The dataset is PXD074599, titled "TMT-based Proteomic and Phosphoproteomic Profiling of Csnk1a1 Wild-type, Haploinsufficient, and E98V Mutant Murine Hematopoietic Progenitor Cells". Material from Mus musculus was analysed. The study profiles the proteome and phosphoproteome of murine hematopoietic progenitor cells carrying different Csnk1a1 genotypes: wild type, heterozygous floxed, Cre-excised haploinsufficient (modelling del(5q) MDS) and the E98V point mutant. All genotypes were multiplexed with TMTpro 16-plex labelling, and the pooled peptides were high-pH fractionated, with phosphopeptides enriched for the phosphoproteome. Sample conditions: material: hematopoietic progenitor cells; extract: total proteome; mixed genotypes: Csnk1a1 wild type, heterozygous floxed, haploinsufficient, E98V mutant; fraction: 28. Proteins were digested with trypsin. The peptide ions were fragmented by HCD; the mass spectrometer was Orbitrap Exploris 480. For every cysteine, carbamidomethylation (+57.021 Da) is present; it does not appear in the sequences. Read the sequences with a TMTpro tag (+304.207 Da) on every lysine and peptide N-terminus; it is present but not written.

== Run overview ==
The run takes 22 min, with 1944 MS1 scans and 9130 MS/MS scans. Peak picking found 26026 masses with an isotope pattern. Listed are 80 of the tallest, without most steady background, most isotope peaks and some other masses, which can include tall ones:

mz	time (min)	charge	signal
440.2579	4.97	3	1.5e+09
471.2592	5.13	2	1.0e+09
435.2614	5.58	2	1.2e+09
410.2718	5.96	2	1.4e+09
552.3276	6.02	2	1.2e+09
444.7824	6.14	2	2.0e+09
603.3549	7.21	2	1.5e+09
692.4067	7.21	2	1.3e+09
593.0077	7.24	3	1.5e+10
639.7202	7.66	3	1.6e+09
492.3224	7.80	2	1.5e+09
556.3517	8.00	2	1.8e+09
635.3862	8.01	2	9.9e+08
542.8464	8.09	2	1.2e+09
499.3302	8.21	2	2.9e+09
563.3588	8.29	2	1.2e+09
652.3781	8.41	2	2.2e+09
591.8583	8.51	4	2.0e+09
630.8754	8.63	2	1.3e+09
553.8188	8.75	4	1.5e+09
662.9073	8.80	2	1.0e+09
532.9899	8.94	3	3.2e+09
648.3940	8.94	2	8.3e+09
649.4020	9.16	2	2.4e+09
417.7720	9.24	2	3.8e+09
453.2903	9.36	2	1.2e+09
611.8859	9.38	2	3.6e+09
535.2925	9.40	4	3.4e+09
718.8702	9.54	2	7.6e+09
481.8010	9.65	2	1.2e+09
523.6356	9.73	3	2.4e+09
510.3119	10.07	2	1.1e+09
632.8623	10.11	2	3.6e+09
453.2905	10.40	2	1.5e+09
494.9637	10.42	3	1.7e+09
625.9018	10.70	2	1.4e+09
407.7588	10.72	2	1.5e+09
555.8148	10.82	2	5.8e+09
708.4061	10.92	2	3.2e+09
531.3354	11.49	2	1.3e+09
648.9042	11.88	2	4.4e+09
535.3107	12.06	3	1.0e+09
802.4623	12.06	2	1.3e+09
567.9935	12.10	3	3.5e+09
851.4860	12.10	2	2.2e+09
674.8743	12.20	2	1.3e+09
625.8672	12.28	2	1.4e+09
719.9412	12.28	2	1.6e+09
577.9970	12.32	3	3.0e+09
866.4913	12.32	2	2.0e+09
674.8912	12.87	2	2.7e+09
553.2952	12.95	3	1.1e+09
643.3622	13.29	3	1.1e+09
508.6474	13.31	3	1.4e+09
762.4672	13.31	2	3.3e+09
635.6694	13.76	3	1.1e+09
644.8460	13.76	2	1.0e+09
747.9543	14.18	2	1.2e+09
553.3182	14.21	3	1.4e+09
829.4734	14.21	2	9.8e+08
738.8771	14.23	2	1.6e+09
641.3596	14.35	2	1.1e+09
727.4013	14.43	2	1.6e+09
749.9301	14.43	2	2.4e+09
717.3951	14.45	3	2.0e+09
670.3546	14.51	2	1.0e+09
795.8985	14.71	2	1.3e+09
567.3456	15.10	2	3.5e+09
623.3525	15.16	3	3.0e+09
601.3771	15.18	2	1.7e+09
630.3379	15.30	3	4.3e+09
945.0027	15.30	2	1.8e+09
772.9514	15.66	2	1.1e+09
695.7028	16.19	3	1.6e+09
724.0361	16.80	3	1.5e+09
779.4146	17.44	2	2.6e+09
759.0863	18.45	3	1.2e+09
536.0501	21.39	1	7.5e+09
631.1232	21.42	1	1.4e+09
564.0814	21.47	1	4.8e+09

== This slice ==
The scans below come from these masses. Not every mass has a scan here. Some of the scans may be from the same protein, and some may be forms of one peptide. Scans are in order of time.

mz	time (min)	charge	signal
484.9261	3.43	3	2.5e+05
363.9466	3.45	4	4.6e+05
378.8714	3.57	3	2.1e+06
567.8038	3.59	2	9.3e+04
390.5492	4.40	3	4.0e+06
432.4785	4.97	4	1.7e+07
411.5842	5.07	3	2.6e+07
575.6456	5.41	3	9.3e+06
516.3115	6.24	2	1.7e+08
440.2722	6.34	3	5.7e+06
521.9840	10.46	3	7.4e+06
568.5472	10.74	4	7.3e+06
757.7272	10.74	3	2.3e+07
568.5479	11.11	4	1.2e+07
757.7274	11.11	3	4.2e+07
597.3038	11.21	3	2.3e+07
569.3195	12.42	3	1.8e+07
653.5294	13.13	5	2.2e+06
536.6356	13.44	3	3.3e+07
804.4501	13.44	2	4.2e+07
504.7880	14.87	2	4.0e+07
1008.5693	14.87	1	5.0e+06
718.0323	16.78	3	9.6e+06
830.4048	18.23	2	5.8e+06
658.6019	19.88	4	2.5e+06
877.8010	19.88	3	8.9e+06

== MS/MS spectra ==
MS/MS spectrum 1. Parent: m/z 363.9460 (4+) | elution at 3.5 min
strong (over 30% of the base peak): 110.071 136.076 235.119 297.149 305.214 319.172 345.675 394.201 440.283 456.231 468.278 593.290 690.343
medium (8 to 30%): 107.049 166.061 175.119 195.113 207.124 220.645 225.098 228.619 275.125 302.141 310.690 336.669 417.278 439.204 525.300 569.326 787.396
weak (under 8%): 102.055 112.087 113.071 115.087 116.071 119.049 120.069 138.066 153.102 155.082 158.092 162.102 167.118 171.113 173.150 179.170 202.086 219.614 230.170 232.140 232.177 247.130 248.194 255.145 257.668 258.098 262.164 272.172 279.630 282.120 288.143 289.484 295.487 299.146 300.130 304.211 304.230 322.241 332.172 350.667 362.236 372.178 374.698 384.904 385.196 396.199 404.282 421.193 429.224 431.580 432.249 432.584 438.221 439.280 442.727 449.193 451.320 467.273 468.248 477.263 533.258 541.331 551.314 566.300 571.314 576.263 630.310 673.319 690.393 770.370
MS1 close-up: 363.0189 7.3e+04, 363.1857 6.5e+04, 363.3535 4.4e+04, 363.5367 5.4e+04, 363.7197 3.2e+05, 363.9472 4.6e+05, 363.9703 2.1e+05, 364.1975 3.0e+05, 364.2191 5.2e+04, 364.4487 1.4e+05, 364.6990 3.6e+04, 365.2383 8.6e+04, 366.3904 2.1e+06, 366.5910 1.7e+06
Suggested sequence: YTPPPHHSGR
Est. probability: 99%
Fragment matches:
y1: 175.119
y2: 232.140
y3: 319.172
y4: 456.231
y4²⁺: 228.619
y5: 593.290
y5²⁺: 297.149
y6: 690.343
y6²⁺: 345.675
y7: 787.396
y7²⁺: 394.201
y8²⁺: 442.727
y8³⁺: 295.487
y9⁴⁺: 247.130
b1: 468.278
b2: 569.326
y1-NH3: 158.092
y4-H2O: 438.221
y4-NH3: 439.204
y4-H2O²⁺: 219.614
y5-NH3: 576.263
y5-H2O²⁺: 288.143
y6-NH3: 673.319
y6-H2O²⁺: 336.669
y7-NH3: 770.370
y7-H2O²⁺: 385.196
b2-H2O: 551.314
a1: 440.283
a2: 541.331
internal PP-CO: 167.118
internal PP: 195.113
internal PH-CO: 207.124
internal HS: 225.098
internal PH: 235.119
internal HH: 275.125
internal HSG: 282.120
internal PPH: 332.172
internal PHH: 372.178
internal PPPH: 429.224
Imm-H: 110.071
Imm-R-NH3: 112.087
Imm-Y: 136.076
cleaved tag: 305.214

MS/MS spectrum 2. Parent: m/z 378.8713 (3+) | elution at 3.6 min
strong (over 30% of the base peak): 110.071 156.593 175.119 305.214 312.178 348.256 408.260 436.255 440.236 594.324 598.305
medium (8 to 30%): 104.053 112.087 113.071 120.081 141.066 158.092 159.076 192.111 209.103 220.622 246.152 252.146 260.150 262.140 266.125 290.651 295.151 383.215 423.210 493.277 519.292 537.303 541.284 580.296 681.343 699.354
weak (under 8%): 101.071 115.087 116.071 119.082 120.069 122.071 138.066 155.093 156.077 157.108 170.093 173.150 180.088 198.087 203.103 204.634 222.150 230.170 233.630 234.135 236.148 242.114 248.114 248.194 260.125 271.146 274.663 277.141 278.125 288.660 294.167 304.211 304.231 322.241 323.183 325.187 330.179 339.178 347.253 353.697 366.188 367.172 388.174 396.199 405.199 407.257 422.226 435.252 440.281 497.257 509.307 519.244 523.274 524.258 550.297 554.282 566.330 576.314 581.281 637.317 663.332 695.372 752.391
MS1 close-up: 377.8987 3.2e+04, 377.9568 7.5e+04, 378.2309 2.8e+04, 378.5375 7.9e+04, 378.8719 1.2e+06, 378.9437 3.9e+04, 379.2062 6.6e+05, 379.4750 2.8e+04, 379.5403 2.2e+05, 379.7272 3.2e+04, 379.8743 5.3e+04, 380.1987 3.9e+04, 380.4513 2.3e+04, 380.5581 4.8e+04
Suggested sequence: MTGTGAHR
Est. probability: 99%
Fragment matches:
y1: 175.119
y2: 312.178
y2²⁺: 156.593
y3: 383.215
y3²⁺: 192.111
y4: 440.236
y4²⁺: 220.622
y5: 541.284
y5²⁺: 271.146
y6: 598.305
y7: 699.354
b1: 436.255
b2: 537.303
b3: 594.324
b4: 695.372
b5: 752.391
y1-H2O: 157.108
y1-NH3: 158.092
y2-H2O: 294.167
y2-NH3: 295.151
y3-NH3: 366.188
y4-H2O: 422.226
y4-NH3: 423.210
y5-H2O: 523.274
y5-NH3: 524.258
y5-H2O²⁺: 262.140
y6-H2O: 580.296
y6-NH3: 581.281
y6-H2O²⁺: 290.651
y7-H2O: 681.343
b2-H2O: 519.292
b3-H2O: 576.314
a1: 408.260
a2: 509.307
a3: 566.330
internal TG-H2O: 141.066
internal TG: 159.076
internal AH: 209.103
internal TGT-H2O: 242.114
internal TGT: 260.125
internal GAH: 266.125
internal TGAH: 367.172
Imm-M: 104.053
Imm-H: 110.071
Imm-R-NH3: 112.087
cleaved tag: 305.214

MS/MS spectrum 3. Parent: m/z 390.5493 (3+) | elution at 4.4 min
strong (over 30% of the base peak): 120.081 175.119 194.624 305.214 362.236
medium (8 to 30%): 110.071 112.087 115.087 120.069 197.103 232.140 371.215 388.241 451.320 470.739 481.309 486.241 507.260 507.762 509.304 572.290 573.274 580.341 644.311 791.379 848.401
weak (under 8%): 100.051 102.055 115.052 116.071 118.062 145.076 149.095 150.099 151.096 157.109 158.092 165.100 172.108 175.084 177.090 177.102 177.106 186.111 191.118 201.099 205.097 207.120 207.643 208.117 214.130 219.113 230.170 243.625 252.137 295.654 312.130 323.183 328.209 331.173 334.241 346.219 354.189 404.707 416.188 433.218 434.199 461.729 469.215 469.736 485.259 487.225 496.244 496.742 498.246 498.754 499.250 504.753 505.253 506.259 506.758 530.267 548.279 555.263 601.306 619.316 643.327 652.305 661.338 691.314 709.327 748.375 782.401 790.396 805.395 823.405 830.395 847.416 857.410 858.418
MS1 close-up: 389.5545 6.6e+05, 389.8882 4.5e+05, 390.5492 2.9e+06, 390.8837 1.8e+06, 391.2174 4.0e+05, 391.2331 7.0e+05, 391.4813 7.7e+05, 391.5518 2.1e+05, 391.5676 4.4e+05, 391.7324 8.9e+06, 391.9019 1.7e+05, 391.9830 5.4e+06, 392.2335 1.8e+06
Suggested sequence: GFASDGRR
Est. probability: 99%
Fragment matches:
y1: 175.119
y3: 388.241
y3²⁺: 194.624
y4²⁺: 252.137
y5²⁺: 295.654
y6: 661.338
y6²⁺: 331.173
y7²⁺: 404.707
b1: 362.236
b2: 509.304
b3: 580.341
b5: 782.401
y1-H2O: 157.109
y1-NH3: 158.092
y3-NH3: 371.215
y3-NH3²⁺: 186.111
y4-H2O: 485.259
y4-NH3: 486.241
y4-NH3²⁺: 243.625
y5-H2O: 572.290
y5-NH3: 573.274
y6-H2O: 643.327
y6-NH3: 644.311
y7-H2O: 790.396
y7-NH3: 791.379
a1: 334.241
a2: 481.309
internal FA-CO: 191.118
internal GR: 214.130
internal FA: 219.113
internal SDGR: 416.188
Imm-R-NH3: 112.087
Imm-F: 120.081
cleaved tag: 305.214

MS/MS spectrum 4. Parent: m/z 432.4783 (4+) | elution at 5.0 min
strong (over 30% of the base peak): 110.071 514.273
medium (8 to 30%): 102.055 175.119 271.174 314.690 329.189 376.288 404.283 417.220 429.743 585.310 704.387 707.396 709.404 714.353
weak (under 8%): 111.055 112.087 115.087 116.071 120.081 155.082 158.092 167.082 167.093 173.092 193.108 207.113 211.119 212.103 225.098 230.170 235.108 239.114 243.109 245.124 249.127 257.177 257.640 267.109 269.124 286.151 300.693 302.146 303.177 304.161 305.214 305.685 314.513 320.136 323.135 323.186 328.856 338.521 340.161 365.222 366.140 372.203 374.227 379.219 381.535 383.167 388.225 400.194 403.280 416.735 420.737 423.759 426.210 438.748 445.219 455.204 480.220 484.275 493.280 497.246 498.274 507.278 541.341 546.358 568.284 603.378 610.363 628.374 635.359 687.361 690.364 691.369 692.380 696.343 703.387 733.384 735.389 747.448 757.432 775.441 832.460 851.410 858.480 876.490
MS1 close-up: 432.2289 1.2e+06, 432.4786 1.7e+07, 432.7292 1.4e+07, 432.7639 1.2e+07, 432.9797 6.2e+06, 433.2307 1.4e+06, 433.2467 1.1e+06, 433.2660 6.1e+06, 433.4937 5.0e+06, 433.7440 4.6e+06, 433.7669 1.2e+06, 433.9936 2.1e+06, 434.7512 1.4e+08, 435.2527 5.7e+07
Suggested sequence: VHSFTHEAPNQR
Est. probability: 99%
Fragment matches:
y1: 175.119
y2: 303.177
y3: 417.220
y4: 514.273
y4²⁺: 257.640
y5: 585.310
y6: 714.353
y7: 851.410
y7²⁺: 426.210
b1: 404.283
b2: 541.341
b2²⁺: 271.174
b3: 628.374
b3²⁺: 314.690
b4: 775.441
b4²⁺: 388.225
b5: 876.490
b5²⁺: 438.748
b6²⁺: 507.278
b6³⁺: 338.521
b7³⁺: 381.535
y1-NH3: 158.092
y2-NH3: 286.151
y3-NH3: 400.194
y4-NH3: 497.246
y4-NH3²⁺: 249.127
y5-NH3: 568.284
y6-H2O: 696.343
b3-H2O: 610.363
b3-H2O²⁺: 305.685
b4-H2O: 757.432
b4-H2O²⁺: 379.219
b5-H2O: 858.480
b5-H2O²⁺: 429.743
b6-H2O²⁺: 498.274
a1: 376.288
a4: 747.448
internal SF-CO: 207.113
internal TH-CO: 211.119
internal PN: 212.103
internal HS: 225.098
internal SF: 235.108
internal TH: 239.114
internal NQ: 243.109
internal HE: 267.109
internal PNQ: 340.161
Imm-E: 102.055
Imm-H: 110.071
Imm-R-NH3: 112.087
Imm-F: 120.081
cleaved tag: 305.214

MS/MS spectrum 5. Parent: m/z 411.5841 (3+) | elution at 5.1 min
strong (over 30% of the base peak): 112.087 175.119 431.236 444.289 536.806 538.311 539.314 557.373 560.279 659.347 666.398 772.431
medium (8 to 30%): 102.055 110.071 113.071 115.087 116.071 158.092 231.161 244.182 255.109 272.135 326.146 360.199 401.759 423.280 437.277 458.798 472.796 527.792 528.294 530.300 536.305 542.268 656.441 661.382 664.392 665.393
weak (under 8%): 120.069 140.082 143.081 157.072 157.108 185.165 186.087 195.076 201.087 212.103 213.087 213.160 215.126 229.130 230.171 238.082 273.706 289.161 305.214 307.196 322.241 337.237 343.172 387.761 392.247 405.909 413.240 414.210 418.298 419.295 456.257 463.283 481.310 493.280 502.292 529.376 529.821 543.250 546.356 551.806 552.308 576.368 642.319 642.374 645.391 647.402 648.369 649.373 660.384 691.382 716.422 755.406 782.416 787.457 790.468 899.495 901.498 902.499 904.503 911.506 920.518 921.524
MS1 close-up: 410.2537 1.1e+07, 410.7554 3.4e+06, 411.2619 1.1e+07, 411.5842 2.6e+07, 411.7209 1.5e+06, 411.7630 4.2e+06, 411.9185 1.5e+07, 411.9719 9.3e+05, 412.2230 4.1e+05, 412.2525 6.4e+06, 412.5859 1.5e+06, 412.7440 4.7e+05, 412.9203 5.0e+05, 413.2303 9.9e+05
Suggested sequence: RIVEAANR
Est. probability: 99%
Fragment matches:
y1: 175.119
y2: 289.161
y3: 360.199
y4: 431.236
y5: 560.279
y6: 659.347
y7: 772.431
b1²⁺: 231.161
b3²⁺: 337.237
b4²⁺: 401.759
b5²⁺: 437.277
b6²⁺: 472.796
b7²⁺: 529.821
y1-H2O: 157.108
y1-NH3: 158.092
y2-NH3: 272.135
y3-NH3: 343.172
y4-NH3: 414.210
y5-H2O: 542.268
y5-NH3: 543.250
y6-NH3: 642.319
y7-NH3: 755.406
b2-NH3: 557.373
b3-NH3: 656.441
parent-NH3³⁺: 405.909
internal AA-CO: 115.087
internal AA: 143.081
internal IV-CO: 185.165
internal AN: 186.087
internal EA: 201.087
internal IV: 213.160
internal IVEA: 413.240
Imm-E: 102.055
Imm-R-NH3: 112.087
cleaved tag: 305.214

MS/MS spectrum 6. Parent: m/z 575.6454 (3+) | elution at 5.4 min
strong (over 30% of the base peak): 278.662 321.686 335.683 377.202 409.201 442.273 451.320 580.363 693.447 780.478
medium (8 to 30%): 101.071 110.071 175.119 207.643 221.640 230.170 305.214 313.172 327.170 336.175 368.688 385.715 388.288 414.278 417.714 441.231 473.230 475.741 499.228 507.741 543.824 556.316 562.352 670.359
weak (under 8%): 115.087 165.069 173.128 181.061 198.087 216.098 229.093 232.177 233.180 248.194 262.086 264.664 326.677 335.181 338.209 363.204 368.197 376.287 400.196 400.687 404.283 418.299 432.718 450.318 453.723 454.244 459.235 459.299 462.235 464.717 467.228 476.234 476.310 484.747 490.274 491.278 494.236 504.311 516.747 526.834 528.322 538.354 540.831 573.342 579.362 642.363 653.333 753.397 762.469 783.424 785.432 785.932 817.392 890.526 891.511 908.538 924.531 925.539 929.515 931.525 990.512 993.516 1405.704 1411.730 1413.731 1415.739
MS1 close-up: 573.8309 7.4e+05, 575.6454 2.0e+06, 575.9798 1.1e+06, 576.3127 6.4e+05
Suggested sequence: HNNM[Oxidation]QSLEK
Est. probability: 99%
Fragment matches:
y1: 451.320
y2: 580.363
y3: 693.447
y4: 780.478
y5: 908.538
b1: 442.273
b1²⁺: 221.640
b2: 556.316
b2²⁺: 278.662
b3: 670.359
b3²⁺: 335.683
b4: 817.392
b4²⁺: 409.201
b5²⁺: 473.230
b6²⁺: 516.747
y2-H2O: 562.352
y4-H2O: 762.469
y5-H2O: 890.526
y5-NH3: 891.511
b3-NH3: 653.333
b3-H2O²⁺: 326.677
b3-NH3²⁺: 327.170
b4-CH4SO: 753.397
b4-H2O²⁺: 400.196
b4-NH3²⁺: 400.687
b5-NH3²⁺: 464.717
b6-H2O²⁺: 507.741
a1: 414.278
a2: 528.322
a3: 642.363
internal QS-H2O: 198.087
internal QS: 216.098
internal NN: 229.093
internal NM[Oxidation]: 262.086
Imm-Q: 101.071
Imm-H: 110.071
cleaved tag: 305.214

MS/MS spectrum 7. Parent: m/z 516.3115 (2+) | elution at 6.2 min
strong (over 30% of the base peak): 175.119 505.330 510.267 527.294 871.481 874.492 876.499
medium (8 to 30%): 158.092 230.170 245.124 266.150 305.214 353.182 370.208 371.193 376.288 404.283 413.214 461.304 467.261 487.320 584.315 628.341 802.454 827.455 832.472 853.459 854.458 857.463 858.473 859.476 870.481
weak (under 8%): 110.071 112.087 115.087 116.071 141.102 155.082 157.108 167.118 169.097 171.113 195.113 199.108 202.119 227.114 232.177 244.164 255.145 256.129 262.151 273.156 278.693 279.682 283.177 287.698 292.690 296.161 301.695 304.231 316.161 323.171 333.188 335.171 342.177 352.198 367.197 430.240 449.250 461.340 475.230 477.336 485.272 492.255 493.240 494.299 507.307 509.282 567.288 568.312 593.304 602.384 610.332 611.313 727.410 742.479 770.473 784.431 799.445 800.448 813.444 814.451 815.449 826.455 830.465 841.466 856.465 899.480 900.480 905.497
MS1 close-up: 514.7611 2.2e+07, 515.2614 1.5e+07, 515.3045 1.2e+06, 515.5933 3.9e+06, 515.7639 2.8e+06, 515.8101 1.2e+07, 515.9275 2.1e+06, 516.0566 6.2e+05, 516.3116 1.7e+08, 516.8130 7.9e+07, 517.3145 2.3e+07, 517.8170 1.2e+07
Suggested sequence: VTPPASR
Est. probability: 99%
Fragment matches:
y1: 175.119
y2: 262.151
y3: 333.188
y4: 430.240
y5: 527.294
y6: 628.341
b1: 404.283
b2: 505.330
b3: 602.384
b5: 770.473
y1-H2O: 157.108
y1-NH3: 158.092
y2-NH3: 245.124
y3-NH3: 316.161
y4-NH3: 413.214
y5-H2O: 509.282
y5-NH3: 510.267
y5-H2O²⁺: 255.145
y6-H2O: 610.332
y6-NH3: 611.313
b2-H2O: 487.320
a1: 376.288
a2: 477.336
a5: 742.479
parent-H2O²⁺: 507.307
internal PAS: 256.129
internal PPA: 266.150
internal TPP: 296.161
internal PPAS: 353.182
internal TPPA: 367.197
Imm-R-NH3: 112.087
cleaved tag: 305.214

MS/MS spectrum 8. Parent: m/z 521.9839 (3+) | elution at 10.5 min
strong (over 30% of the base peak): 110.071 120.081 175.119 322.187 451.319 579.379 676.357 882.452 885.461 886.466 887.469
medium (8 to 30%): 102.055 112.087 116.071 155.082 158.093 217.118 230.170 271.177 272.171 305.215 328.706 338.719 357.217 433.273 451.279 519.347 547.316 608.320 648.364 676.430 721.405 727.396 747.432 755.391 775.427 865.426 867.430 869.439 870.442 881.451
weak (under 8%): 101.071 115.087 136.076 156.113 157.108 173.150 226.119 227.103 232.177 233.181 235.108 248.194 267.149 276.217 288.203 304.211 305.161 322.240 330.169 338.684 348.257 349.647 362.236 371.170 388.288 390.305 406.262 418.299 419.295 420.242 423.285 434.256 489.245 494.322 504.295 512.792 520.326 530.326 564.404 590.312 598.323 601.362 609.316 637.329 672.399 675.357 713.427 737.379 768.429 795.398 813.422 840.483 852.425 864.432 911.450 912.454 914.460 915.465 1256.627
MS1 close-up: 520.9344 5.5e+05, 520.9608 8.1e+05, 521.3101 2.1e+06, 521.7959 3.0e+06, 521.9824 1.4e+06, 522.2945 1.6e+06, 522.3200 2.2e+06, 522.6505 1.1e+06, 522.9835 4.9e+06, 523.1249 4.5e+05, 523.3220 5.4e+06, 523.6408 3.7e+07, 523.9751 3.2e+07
Suggested sequence: QNEVLPGAK
Est. probability: 99%
Fragment matches:
y1: 451.319
y3: 579.379
y4: 676.430
y4²⁺: 338.719
b1: 433.273
b2: 547.316
b3: 676.357
b4: 775.427
a3: 648.364
a4: 747.432
Imm-Q: 101.071
Imm-E: 102.055
cleaved tag: 305.215

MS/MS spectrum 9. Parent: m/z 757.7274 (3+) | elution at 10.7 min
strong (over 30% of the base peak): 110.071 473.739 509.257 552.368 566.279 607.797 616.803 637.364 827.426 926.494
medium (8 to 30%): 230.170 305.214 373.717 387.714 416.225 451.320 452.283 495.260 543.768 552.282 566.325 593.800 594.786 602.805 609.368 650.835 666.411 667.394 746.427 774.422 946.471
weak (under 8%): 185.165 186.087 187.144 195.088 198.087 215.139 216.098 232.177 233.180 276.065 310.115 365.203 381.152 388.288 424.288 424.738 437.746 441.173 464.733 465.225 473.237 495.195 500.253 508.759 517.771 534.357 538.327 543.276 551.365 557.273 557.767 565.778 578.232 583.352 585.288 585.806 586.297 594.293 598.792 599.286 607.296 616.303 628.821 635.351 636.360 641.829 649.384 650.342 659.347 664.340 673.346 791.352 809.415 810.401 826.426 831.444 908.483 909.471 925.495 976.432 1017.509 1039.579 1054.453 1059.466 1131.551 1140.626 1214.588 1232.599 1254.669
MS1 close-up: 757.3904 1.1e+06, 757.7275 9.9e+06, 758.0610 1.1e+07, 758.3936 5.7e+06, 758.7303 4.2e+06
Suggested sequence: FNAHGDANTIVCN[Deamidated]TK
Est. probability: 99%
Fragment matches:
y1: 451.320
y2: 552.368
y3: 667.394
y4: 827.426
y5: 926.494
y6: 1039.579
y7: 1140.626
y8: 1254.669
b1: 452.283
b2: 566.325
b3: 637.364
b4: 774.422
b4²⁺: 387.714
b5: 831.444
b5²⁺: 416.225
b6: 946.471
b6²⁺: 473.739
b7: 1017.509
b7²⁺: 509.257
b8: 1131.551
b8²⁺: 566.279
b9: 1232.599
b9²⁺: 616.803
b10²⁺: 673.346
y2-H2O: 534.357
y3-H2O: 649.384
y4-H2O: 809.415
y4-NH3: 810.401
y5-H2O: 908.483
y5-NH3: 909.471
b6-H2O²⁺: 464.733
b6-NH3²⁺: 465.225
b7-H2O²⁺: 500.253
b8-H2O²⁺: 557.273
b8-NH3²⁺: 557.767
b9-H2O: 1214.588
b9-H2O²⁺: 607.797
b10-H2O²⁺: 664.340
a1: 424.288
a2: 538.327
a3: 609.368
a4: 746.427
internal NA: 186.087
internal TI-CO: 187.144
internal HG: 195.088
internal NT-H2O: 198.087
internal TI: 215.139
internal NT: 216.098
internal CN[Deamidated]: 276.065
internal HGD: 310.115
internal AHGD: 381.152
Imm-H: 110.071
cleaved tag: 305.214

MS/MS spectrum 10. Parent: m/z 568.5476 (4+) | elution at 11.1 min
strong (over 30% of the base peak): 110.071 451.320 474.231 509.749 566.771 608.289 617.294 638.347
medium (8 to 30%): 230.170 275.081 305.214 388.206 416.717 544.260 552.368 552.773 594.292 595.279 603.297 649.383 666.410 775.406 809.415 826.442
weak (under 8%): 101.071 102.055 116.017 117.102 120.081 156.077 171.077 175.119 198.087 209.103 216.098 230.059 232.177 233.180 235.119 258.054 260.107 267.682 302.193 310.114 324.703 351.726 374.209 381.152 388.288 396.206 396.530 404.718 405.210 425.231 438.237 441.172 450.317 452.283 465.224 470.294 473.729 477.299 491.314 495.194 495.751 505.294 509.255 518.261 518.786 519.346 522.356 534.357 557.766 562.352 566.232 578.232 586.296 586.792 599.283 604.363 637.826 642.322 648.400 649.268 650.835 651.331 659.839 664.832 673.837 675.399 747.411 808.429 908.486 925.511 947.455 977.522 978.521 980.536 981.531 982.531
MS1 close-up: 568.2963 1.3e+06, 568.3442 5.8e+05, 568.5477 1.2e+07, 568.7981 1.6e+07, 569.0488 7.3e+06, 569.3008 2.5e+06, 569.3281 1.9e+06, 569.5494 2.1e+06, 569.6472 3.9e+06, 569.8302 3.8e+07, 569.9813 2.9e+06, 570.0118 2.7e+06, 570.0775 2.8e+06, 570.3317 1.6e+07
The same neutral mass as scan 9, in a different charge state and at about the same time. A modification may sit on another residue here, which would move the fragments between the two sites. The peaks in common include that scan's b1, y1 and y2.
Suggested sequence: FN[Deamidated]AHGDANTIVCNTK
Est. probability: 98%
Fragment matches:
y1: 451.320
y2: 552.368
y3: 666.410
y4: 826.442
y5: 925.511
b1: 452.283
b3: 638.347
b4: 775.406
b4²⁺: 388.206
b5²⁺: 416.717
b6: 947.455
b6²⁺: 474.231
b7²⁺: 509.749
b8²⁺: 566.771
b9²⁺: 617.294
b10²⁺: 673.837
y2-H2O: 534.357
y2-H2O²⁺: 267.682
y3-H2O: 648.400
y3-NH3: 649.383
y3-H2O²⁺: 324.703
y4-H2O: 808.429
y4-NH3: 809.415
y4-H2O²⁺: 404.718
y4-NH3²⁺: 405.210
y5-NH3: 908.486
b6-H2O²⁺: 465.224
b8-H2O²⁺: 557.766
b9-H2O²⁺: 608.289
b10-H2O²⁺: 664.832
a4: 747.411
internal NT-H2O: 198.087
internal AH: 209.103
internal NT: 216.098
internal VC: 260.107
internal CN: 275.081
internal HGD: 310.114
internal N[Deamidated]AHG: 381.152
Imm-H: 110.071
Imm-F: 120.081
cleaved tag: 305.214

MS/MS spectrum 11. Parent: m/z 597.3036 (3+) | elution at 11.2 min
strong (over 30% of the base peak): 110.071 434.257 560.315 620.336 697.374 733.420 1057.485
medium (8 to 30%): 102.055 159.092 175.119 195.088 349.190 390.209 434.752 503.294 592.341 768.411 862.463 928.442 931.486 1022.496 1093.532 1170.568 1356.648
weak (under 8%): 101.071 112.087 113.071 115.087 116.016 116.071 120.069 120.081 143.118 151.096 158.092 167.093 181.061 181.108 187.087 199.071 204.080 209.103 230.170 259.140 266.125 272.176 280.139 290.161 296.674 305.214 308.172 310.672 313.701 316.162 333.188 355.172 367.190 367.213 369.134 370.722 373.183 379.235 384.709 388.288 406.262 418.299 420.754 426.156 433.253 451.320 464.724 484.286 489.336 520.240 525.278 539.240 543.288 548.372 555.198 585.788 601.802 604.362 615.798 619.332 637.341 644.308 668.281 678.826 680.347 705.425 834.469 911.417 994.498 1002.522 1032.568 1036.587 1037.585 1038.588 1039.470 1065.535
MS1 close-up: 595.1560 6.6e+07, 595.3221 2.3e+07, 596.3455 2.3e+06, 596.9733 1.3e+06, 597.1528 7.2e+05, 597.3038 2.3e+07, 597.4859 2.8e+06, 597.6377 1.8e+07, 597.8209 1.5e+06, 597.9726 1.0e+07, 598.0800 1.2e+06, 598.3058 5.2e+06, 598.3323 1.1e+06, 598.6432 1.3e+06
Suggested sequence: EWIECAHGIGGTR
Est. probability: 99%
Fragment matches:
y1: 175.119
y3: 333.188
y4: 390.209
y5: 503.294
y6: 560.315
y7: 697.374
y7²⁺: 349.190
y8: 768.411
y8²⁺: 384.709
y9: 928.442
y9²⁺: 464.724
y10: 1057.485
y11: 1170.568
y11²⁺: 585.788
y12: 1356.648
y12²⁺: 678.826
b1: 434.257
b2: 620.336
b3: 733.420
b4: 862.463
b5: 1022.496
b6: 1093.532
b7²⁺: 615.798
b8²⁺: 644.308
y1-NH3: 158.092
y2-NH3: 259.140
y3-NH3: 316.162
y4-NH3: 373.183
y6-NH3: 543.288
y7-NH3: 680.347
y9-NH3: 911.417
y10-H2O: 1039.470
y10-H2O²⁺: 520.240
a1: 406.262
a2: 592.341
a3: 705.425
a4: 834.469
a5: 994.498
a6: 1065.535
internal HG-CO: 167.093
internal AH-CO: 181.108
internal HG: 195.088
internal AH: 209.103
internal AHG: 266.125
internal HGI: 308.172
internal CAH: 369.134
internal CAHG: 426.156
Imm-E: 102.055
Imm-H: 110.071
Imm-R-NH3: 112.087
Imm-W: 159.092
cleaved tag: 305.214

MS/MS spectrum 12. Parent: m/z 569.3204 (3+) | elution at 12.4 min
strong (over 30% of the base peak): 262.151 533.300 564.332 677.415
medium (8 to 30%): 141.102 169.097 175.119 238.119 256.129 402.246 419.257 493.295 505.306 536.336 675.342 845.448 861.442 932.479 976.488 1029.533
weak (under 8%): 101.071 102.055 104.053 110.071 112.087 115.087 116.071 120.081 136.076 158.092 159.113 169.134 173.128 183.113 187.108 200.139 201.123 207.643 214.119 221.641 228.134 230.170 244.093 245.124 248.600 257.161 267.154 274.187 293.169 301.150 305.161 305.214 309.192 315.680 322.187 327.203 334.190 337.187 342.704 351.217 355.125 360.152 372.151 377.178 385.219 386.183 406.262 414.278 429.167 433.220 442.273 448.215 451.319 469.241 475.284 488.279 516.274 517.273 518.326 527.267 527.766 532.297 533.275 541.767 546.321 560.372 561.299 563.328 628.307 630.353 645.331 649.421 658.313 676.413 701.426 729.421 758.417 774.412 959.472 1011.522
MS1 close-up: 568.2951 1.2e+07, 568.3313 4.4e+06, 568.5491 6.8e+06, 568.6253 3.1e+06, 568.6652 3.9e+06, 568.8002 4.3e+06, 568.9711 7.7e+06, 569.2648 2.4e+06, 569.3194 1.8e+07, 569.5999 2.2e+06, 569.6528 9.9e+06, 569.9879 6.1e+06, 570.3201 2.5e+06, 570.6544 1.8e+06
Suggested sequence: TSAIPASVNLADSR
Est. probability: 99%
Fragment matches:
y1: 175.119
y2: 262.151
y3: 377.178
y4: 448.215
y5: 561.299
y6: 675.342
y7: 774.412
y8: 861.442
y9: 932.479
y10: 1029.533
b1: 406.262
b2: 493.295
b3: 564.332
b4: 677.415
y1-NH3: 158.092
y2-NH3: 245.124
y3-NH3: 360.152
y6-NH3: 658.313
y10-H2O: 1011.522
b2-H2O: 475.284
b3-H2O: 546.321
a3: 536.336
a4: 649.421
internal PA-CO: 141.102
internal SV-CO: 159.113
internal PA: 169.097
internal SV: 187.108
internal NL-CO: 200.139
internal VN: 214.119
internal NL: 228.134
internal PAS-H2O: 238.119
internal PAS: 256.129
internal SVN: 301.150
internal VNL: 327.203
internal PASVN: 469.241
Imm-R-NH3: 112.087
cleaved tag: 305.214

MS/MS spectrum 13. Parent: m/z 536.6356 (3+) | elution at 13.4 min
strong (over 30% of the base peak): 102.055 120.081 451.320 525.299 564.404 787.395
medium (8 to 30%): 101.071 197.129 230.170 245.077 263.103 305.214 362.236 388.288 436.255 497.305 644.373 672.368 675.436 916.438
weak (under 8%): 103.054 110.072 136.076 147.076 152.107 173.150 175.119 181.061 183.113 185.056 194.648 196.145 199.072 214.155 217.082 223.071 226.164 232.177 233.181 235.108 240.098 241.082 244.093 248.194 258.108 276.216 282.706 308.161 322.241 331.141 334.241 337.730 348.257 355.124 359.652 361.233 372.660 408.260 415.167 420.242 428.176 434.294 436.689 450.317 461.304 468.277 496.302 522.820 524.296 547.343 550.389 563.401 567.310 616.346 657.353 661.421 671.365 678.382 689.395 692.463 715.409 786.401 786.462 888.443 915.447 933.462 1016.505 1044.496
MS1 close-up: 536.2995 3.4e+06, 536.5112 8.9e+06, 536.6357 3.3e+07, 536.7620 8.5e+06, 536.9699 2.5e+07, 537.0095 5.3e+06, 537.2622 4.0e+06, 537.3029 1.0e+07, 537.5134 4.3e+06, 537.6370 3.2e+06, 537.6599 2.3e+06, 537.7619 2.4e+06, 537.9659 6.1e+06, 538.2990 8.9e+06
Suggested sequence: GYFDEQLK
Est. probability: 99%
Fragment matches:
y1: 451.320
y1²⁺: 226.164
y2: 564.404
y2²⁺: 282.706
y3: 692.463
b1: 362.236
b2: 525.299
b3: 672.368
b4: 787.395
b5: 916.438
b6: 1044.496
y1-NH3: 434.294
y3-NH3: 675.436
a1: 334.241
a2: 497.305
a3: 644.373
a5: 888.443
a6: 1016.505
internal DE-CO: 217.082
internal FD-CO: 235.108
internal EQ-H2O: 240.098
internal DE: 245.077
internal EQ: 258.108
internal FD: 263.103
Imm-Q: 101.071
Imm-E: 102.055
Imm-F: 120.081
Imm-Y: 136.076
cleaved tag: 305.214

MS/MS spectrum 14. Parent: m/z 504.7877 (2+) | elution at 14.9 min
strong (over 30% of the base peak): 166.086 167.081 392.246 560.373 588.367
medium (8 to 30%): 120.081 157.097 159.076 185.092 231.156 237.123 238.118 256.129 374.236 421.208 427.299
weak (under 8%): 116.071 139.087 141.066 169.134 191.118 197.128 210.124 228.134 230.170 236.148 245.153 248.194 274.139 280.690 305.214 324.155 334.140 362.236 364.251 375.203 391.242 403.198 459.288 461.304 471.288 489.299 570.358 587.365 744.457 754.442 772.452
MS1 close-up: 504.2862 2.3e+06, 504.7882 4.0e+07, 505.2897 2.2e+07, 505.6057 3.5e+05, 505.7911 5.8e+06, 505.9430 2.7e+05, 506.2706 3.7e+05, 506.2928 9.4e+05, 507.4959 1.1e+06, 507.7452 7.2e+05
Suggested sequence: SPVPSAF
Est. probability: 99%
Fragment matches:
y1: 166.086
y2: 237.123
y3: 324.155
y4: 421.208
b1: 392.246
b2: 489.299
b3: 588.367
b5: 772.452
y4-H2O: 403.198
b2-H2O: 471.288
b3-H2O: 570.358
b5-H2O: 754.442
a1: 364.251
a2: 461.304
a3: 560.373
a5: 744.457
internal SA-H2O: 141.066
internal PS-CO: 157.097
internal SA: 159.076
internal PS-H2O: 167.081
internal PV-CO: 169.134
internal PS: 185.092
internal PV: 197.128
internal PSA-H2O: 238.118
internal PSA: 256.129
Imm-F: 120.081
cleaved tag: 305.214

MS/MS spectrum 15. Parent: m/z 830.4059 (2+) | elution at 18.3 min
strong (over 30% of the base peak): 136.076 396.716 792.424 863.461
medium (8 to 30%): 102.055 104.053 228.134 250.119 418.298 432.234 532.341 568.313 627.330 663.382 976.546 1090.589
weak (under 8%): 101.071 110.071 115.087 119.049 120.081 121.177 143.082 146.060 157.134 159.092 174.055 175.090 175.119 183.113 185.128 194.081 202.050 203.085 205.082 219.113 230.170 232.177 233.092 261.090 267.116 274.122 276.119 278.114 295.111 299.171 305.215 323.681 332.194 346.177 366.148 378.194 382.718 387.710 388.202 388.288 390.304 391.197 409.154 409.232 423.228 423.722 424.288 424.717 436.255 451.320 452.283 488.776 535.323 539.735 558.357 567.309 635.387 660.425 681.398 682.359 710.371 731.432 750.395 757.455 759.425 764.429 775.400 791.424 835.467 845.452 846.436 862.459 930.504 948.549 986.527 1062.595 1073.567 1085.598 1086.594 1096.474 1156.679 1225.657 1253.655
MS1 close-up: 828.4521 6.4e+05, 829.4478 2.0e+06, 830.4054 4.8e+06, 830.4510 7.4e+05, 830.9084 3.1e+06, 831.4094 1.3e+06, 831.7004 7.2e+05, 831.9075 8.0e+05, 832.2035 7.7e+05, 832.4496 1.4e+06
Suggested sequence: LNMEAINYMAAD
Est. probability: 99%
Fragment matches:
y2: 205.082
y3: 276.119
b1: 418.298
b2: 532.341
b3: 663.382
b4: 792.424
b5: 863.461
b6: 976.546
b7: 1090.589
b8: 1253.655
b4-NH3: 775.400
b5-H2O: 845.452
b5-NH3: 846.436
b7-NH3: 1073.567
a1: 390.304
a3: 635.387
a4: 764.429
a5: 835.467
a6: 948.549
a7: 1062.595
a8: 1225.657
internal AA-CO: 115.087
internal AA: 143.082
internal AI-CO: 157.134
internal MA-CO: 175.090
internal AI: 185.128
internal MA: 203.085
internal IN: 228.134
internal NY-CO: 250.119
internal ME: 261.090
internal YM-CO: 267.116
internal MAA: 274.122
internal NY: 278.114
internal YM: 295.111
internal AIN: 299.171
internal YMA: 366.148
internal INY: 391.197
internal NYM: 409.154
Imm-E: 102.055
Imm-M: 104.053
Imm-Y: 136.076
cleaved tag: 305.215

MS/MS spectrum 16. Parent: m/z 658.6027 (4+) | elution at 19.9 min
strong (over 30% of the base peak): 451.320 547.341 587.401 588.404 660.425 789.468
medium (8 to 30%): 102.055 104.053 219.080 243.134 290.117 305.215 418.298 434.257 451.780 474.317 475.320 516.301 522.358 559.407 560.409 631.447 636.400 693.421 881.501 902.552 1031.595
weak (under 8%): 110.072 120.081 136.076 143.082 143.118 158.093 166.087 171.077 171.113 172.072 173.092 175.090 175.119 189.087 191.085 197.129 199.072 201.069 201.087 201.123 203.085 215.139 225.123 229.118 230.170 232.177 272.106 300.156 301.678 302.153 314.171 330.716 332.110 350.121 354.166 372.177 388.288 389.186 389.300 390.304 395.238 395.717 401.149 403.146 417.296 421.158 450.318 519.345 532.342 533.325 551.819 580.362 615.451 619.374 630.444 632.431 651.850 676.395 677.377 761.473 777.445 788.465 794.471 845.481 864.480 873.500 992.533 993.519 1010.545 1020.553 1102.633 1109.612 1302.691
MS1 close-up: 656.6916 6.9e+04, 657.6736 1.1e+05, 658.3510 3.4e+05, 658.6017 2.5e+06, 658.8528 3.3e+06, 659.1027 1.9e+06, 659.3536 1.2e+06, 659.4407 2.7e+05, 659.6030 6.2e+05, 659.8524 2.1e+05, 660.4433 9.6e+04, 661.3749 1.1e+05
Suggested sequence: ELLELEAMSMAVESTGNAK
Est. probability: 99%
Fragment matches:
y1: 451.320
y2: 522.358
y3: 636.400
y4: 693.421
y5: 794.471
y6: 881.501
y7: 1010.545
y8: 1109.612
b1: 434.257
b2: 547.341
b3: 660.425
b4: 789.468
b5: 902.552
b6: 1031.595
b7: 1102.633
y3-NH3: 619.374
y4-NH3: 676.395
y5-NH3: 777.445
y6-NH3: 864.480
y7-H2O: 992.533
y7-NH3: 993.519
b9-H2O: 1302.691
a2: 519.345
a3: 632.431
a4: 761.473
internal AMS-H2O: 272.106
internal AMS: 290.117
internal AVE: 300.156
internal MAV: 302.153
internal LEA: 314.171
internal MSM-H2O: 332.110
internal MSM: 350.121
internal ELE-H2O: 354.166
internal ELE: 372.177
internal SMAV: 389.186
internal AMSM: 421.158
Imm-E: 102.055
Imm-M: 104.053
cleaved tag: 305.215

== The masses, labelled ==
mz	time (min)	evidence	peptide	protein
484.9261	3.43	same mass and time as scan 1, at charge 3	YTPPPHHSGR	Ndufs5
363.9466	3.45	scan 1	YTPPPHHSGR	Ndufs5
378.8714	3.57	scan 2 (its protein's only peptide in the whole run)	MTGTGAHR	Rbm19 (rests on one peptide)
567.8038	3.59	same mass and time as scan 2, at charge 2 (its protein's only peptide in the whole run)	MTGTGAHR	Rbm19 (rests on one peptide)
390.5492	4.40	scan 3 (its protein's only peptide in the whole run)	GFASDGRR	Gemin7 (rests on one peptide)
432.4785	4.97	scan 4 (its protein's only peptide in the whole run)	VHSFTHEAPNQR	Wdr6 (rests on one peptide)
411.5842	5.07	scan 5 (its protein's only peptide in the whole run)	RIVEAANR	Ndufaf2 (rests on one peptide)
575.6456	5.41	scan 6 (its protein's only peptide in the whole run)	HNNM[Oxidation]QSLEK	Sptlc2 (rests on one peptide)
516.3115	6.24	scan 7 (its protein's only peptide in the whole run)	VTPPASR	Chchd2 (rests on one peptide)
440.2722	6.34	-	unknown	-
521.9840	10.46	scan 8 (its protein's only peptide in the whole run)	QNEVLPGAK	Atg2b (rests on one peptide)
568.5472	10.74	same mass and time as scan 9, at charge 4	FNAHGDANTIVCN[Deamidated]TK	Lgals1
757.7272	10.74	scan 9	FNAHGDANTIVCN[Deamidated]TK	Lgals1
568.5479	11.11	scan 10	FN[Deamidated]AHGDANTIVCNTK	Lgals1
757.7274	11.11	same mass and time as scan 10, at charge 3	FN[Deamidated]AHGDANTIVCNTK	Lgals1
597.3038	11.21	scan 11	EWIECAHGIGGTR	Ndufs5
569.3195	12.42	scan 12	TSAIPASVNLADSR	Srrm2
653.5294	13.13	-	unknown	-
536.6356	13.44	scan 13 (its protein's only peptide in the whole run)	GYFDEQLK	Mrpl49 (rests on one peptide)
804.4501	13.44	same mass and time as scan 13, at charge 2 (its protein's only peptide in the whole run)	GYFDEQLK	Mrpl49 (rests on one peptide)
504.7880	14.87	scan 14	SPVPSAF	Srrm2
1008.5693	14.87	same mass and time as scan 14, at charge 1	SPVPSAF	Srrm2
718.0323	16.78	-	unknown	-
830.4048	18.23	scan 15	LNMEAINYMAAD	Lgals1
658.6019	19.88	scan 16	ELLELEAMSMAVESTGNAK	Mvp
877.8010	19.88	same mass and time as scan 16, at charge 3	ELLELEAMSMAVESTGNAK	Mvp

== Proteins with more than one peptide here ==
- Scans 1 and 11: 2 peptides of NADH dehydrogenase [ubiquinone] iron-sulfur protein 5 (Ndufs5, Q99LY9). These scans cover residues 39-51 and 92-101 of its 106 residues.
- Scans 9, 10 and 15: 2 peptides of Galectin-1 (Lgals1, P16045). These scans cover residues 50-64 and 113-124 of its 135 residues.
- Scans 12 and 14: 2 peptides of Serine/arginine repetitive matrix protein 2 (Srrm2, Q8BTI8). These scans cover residues 2199-2212 and 2404-2410 of its 2703 residues.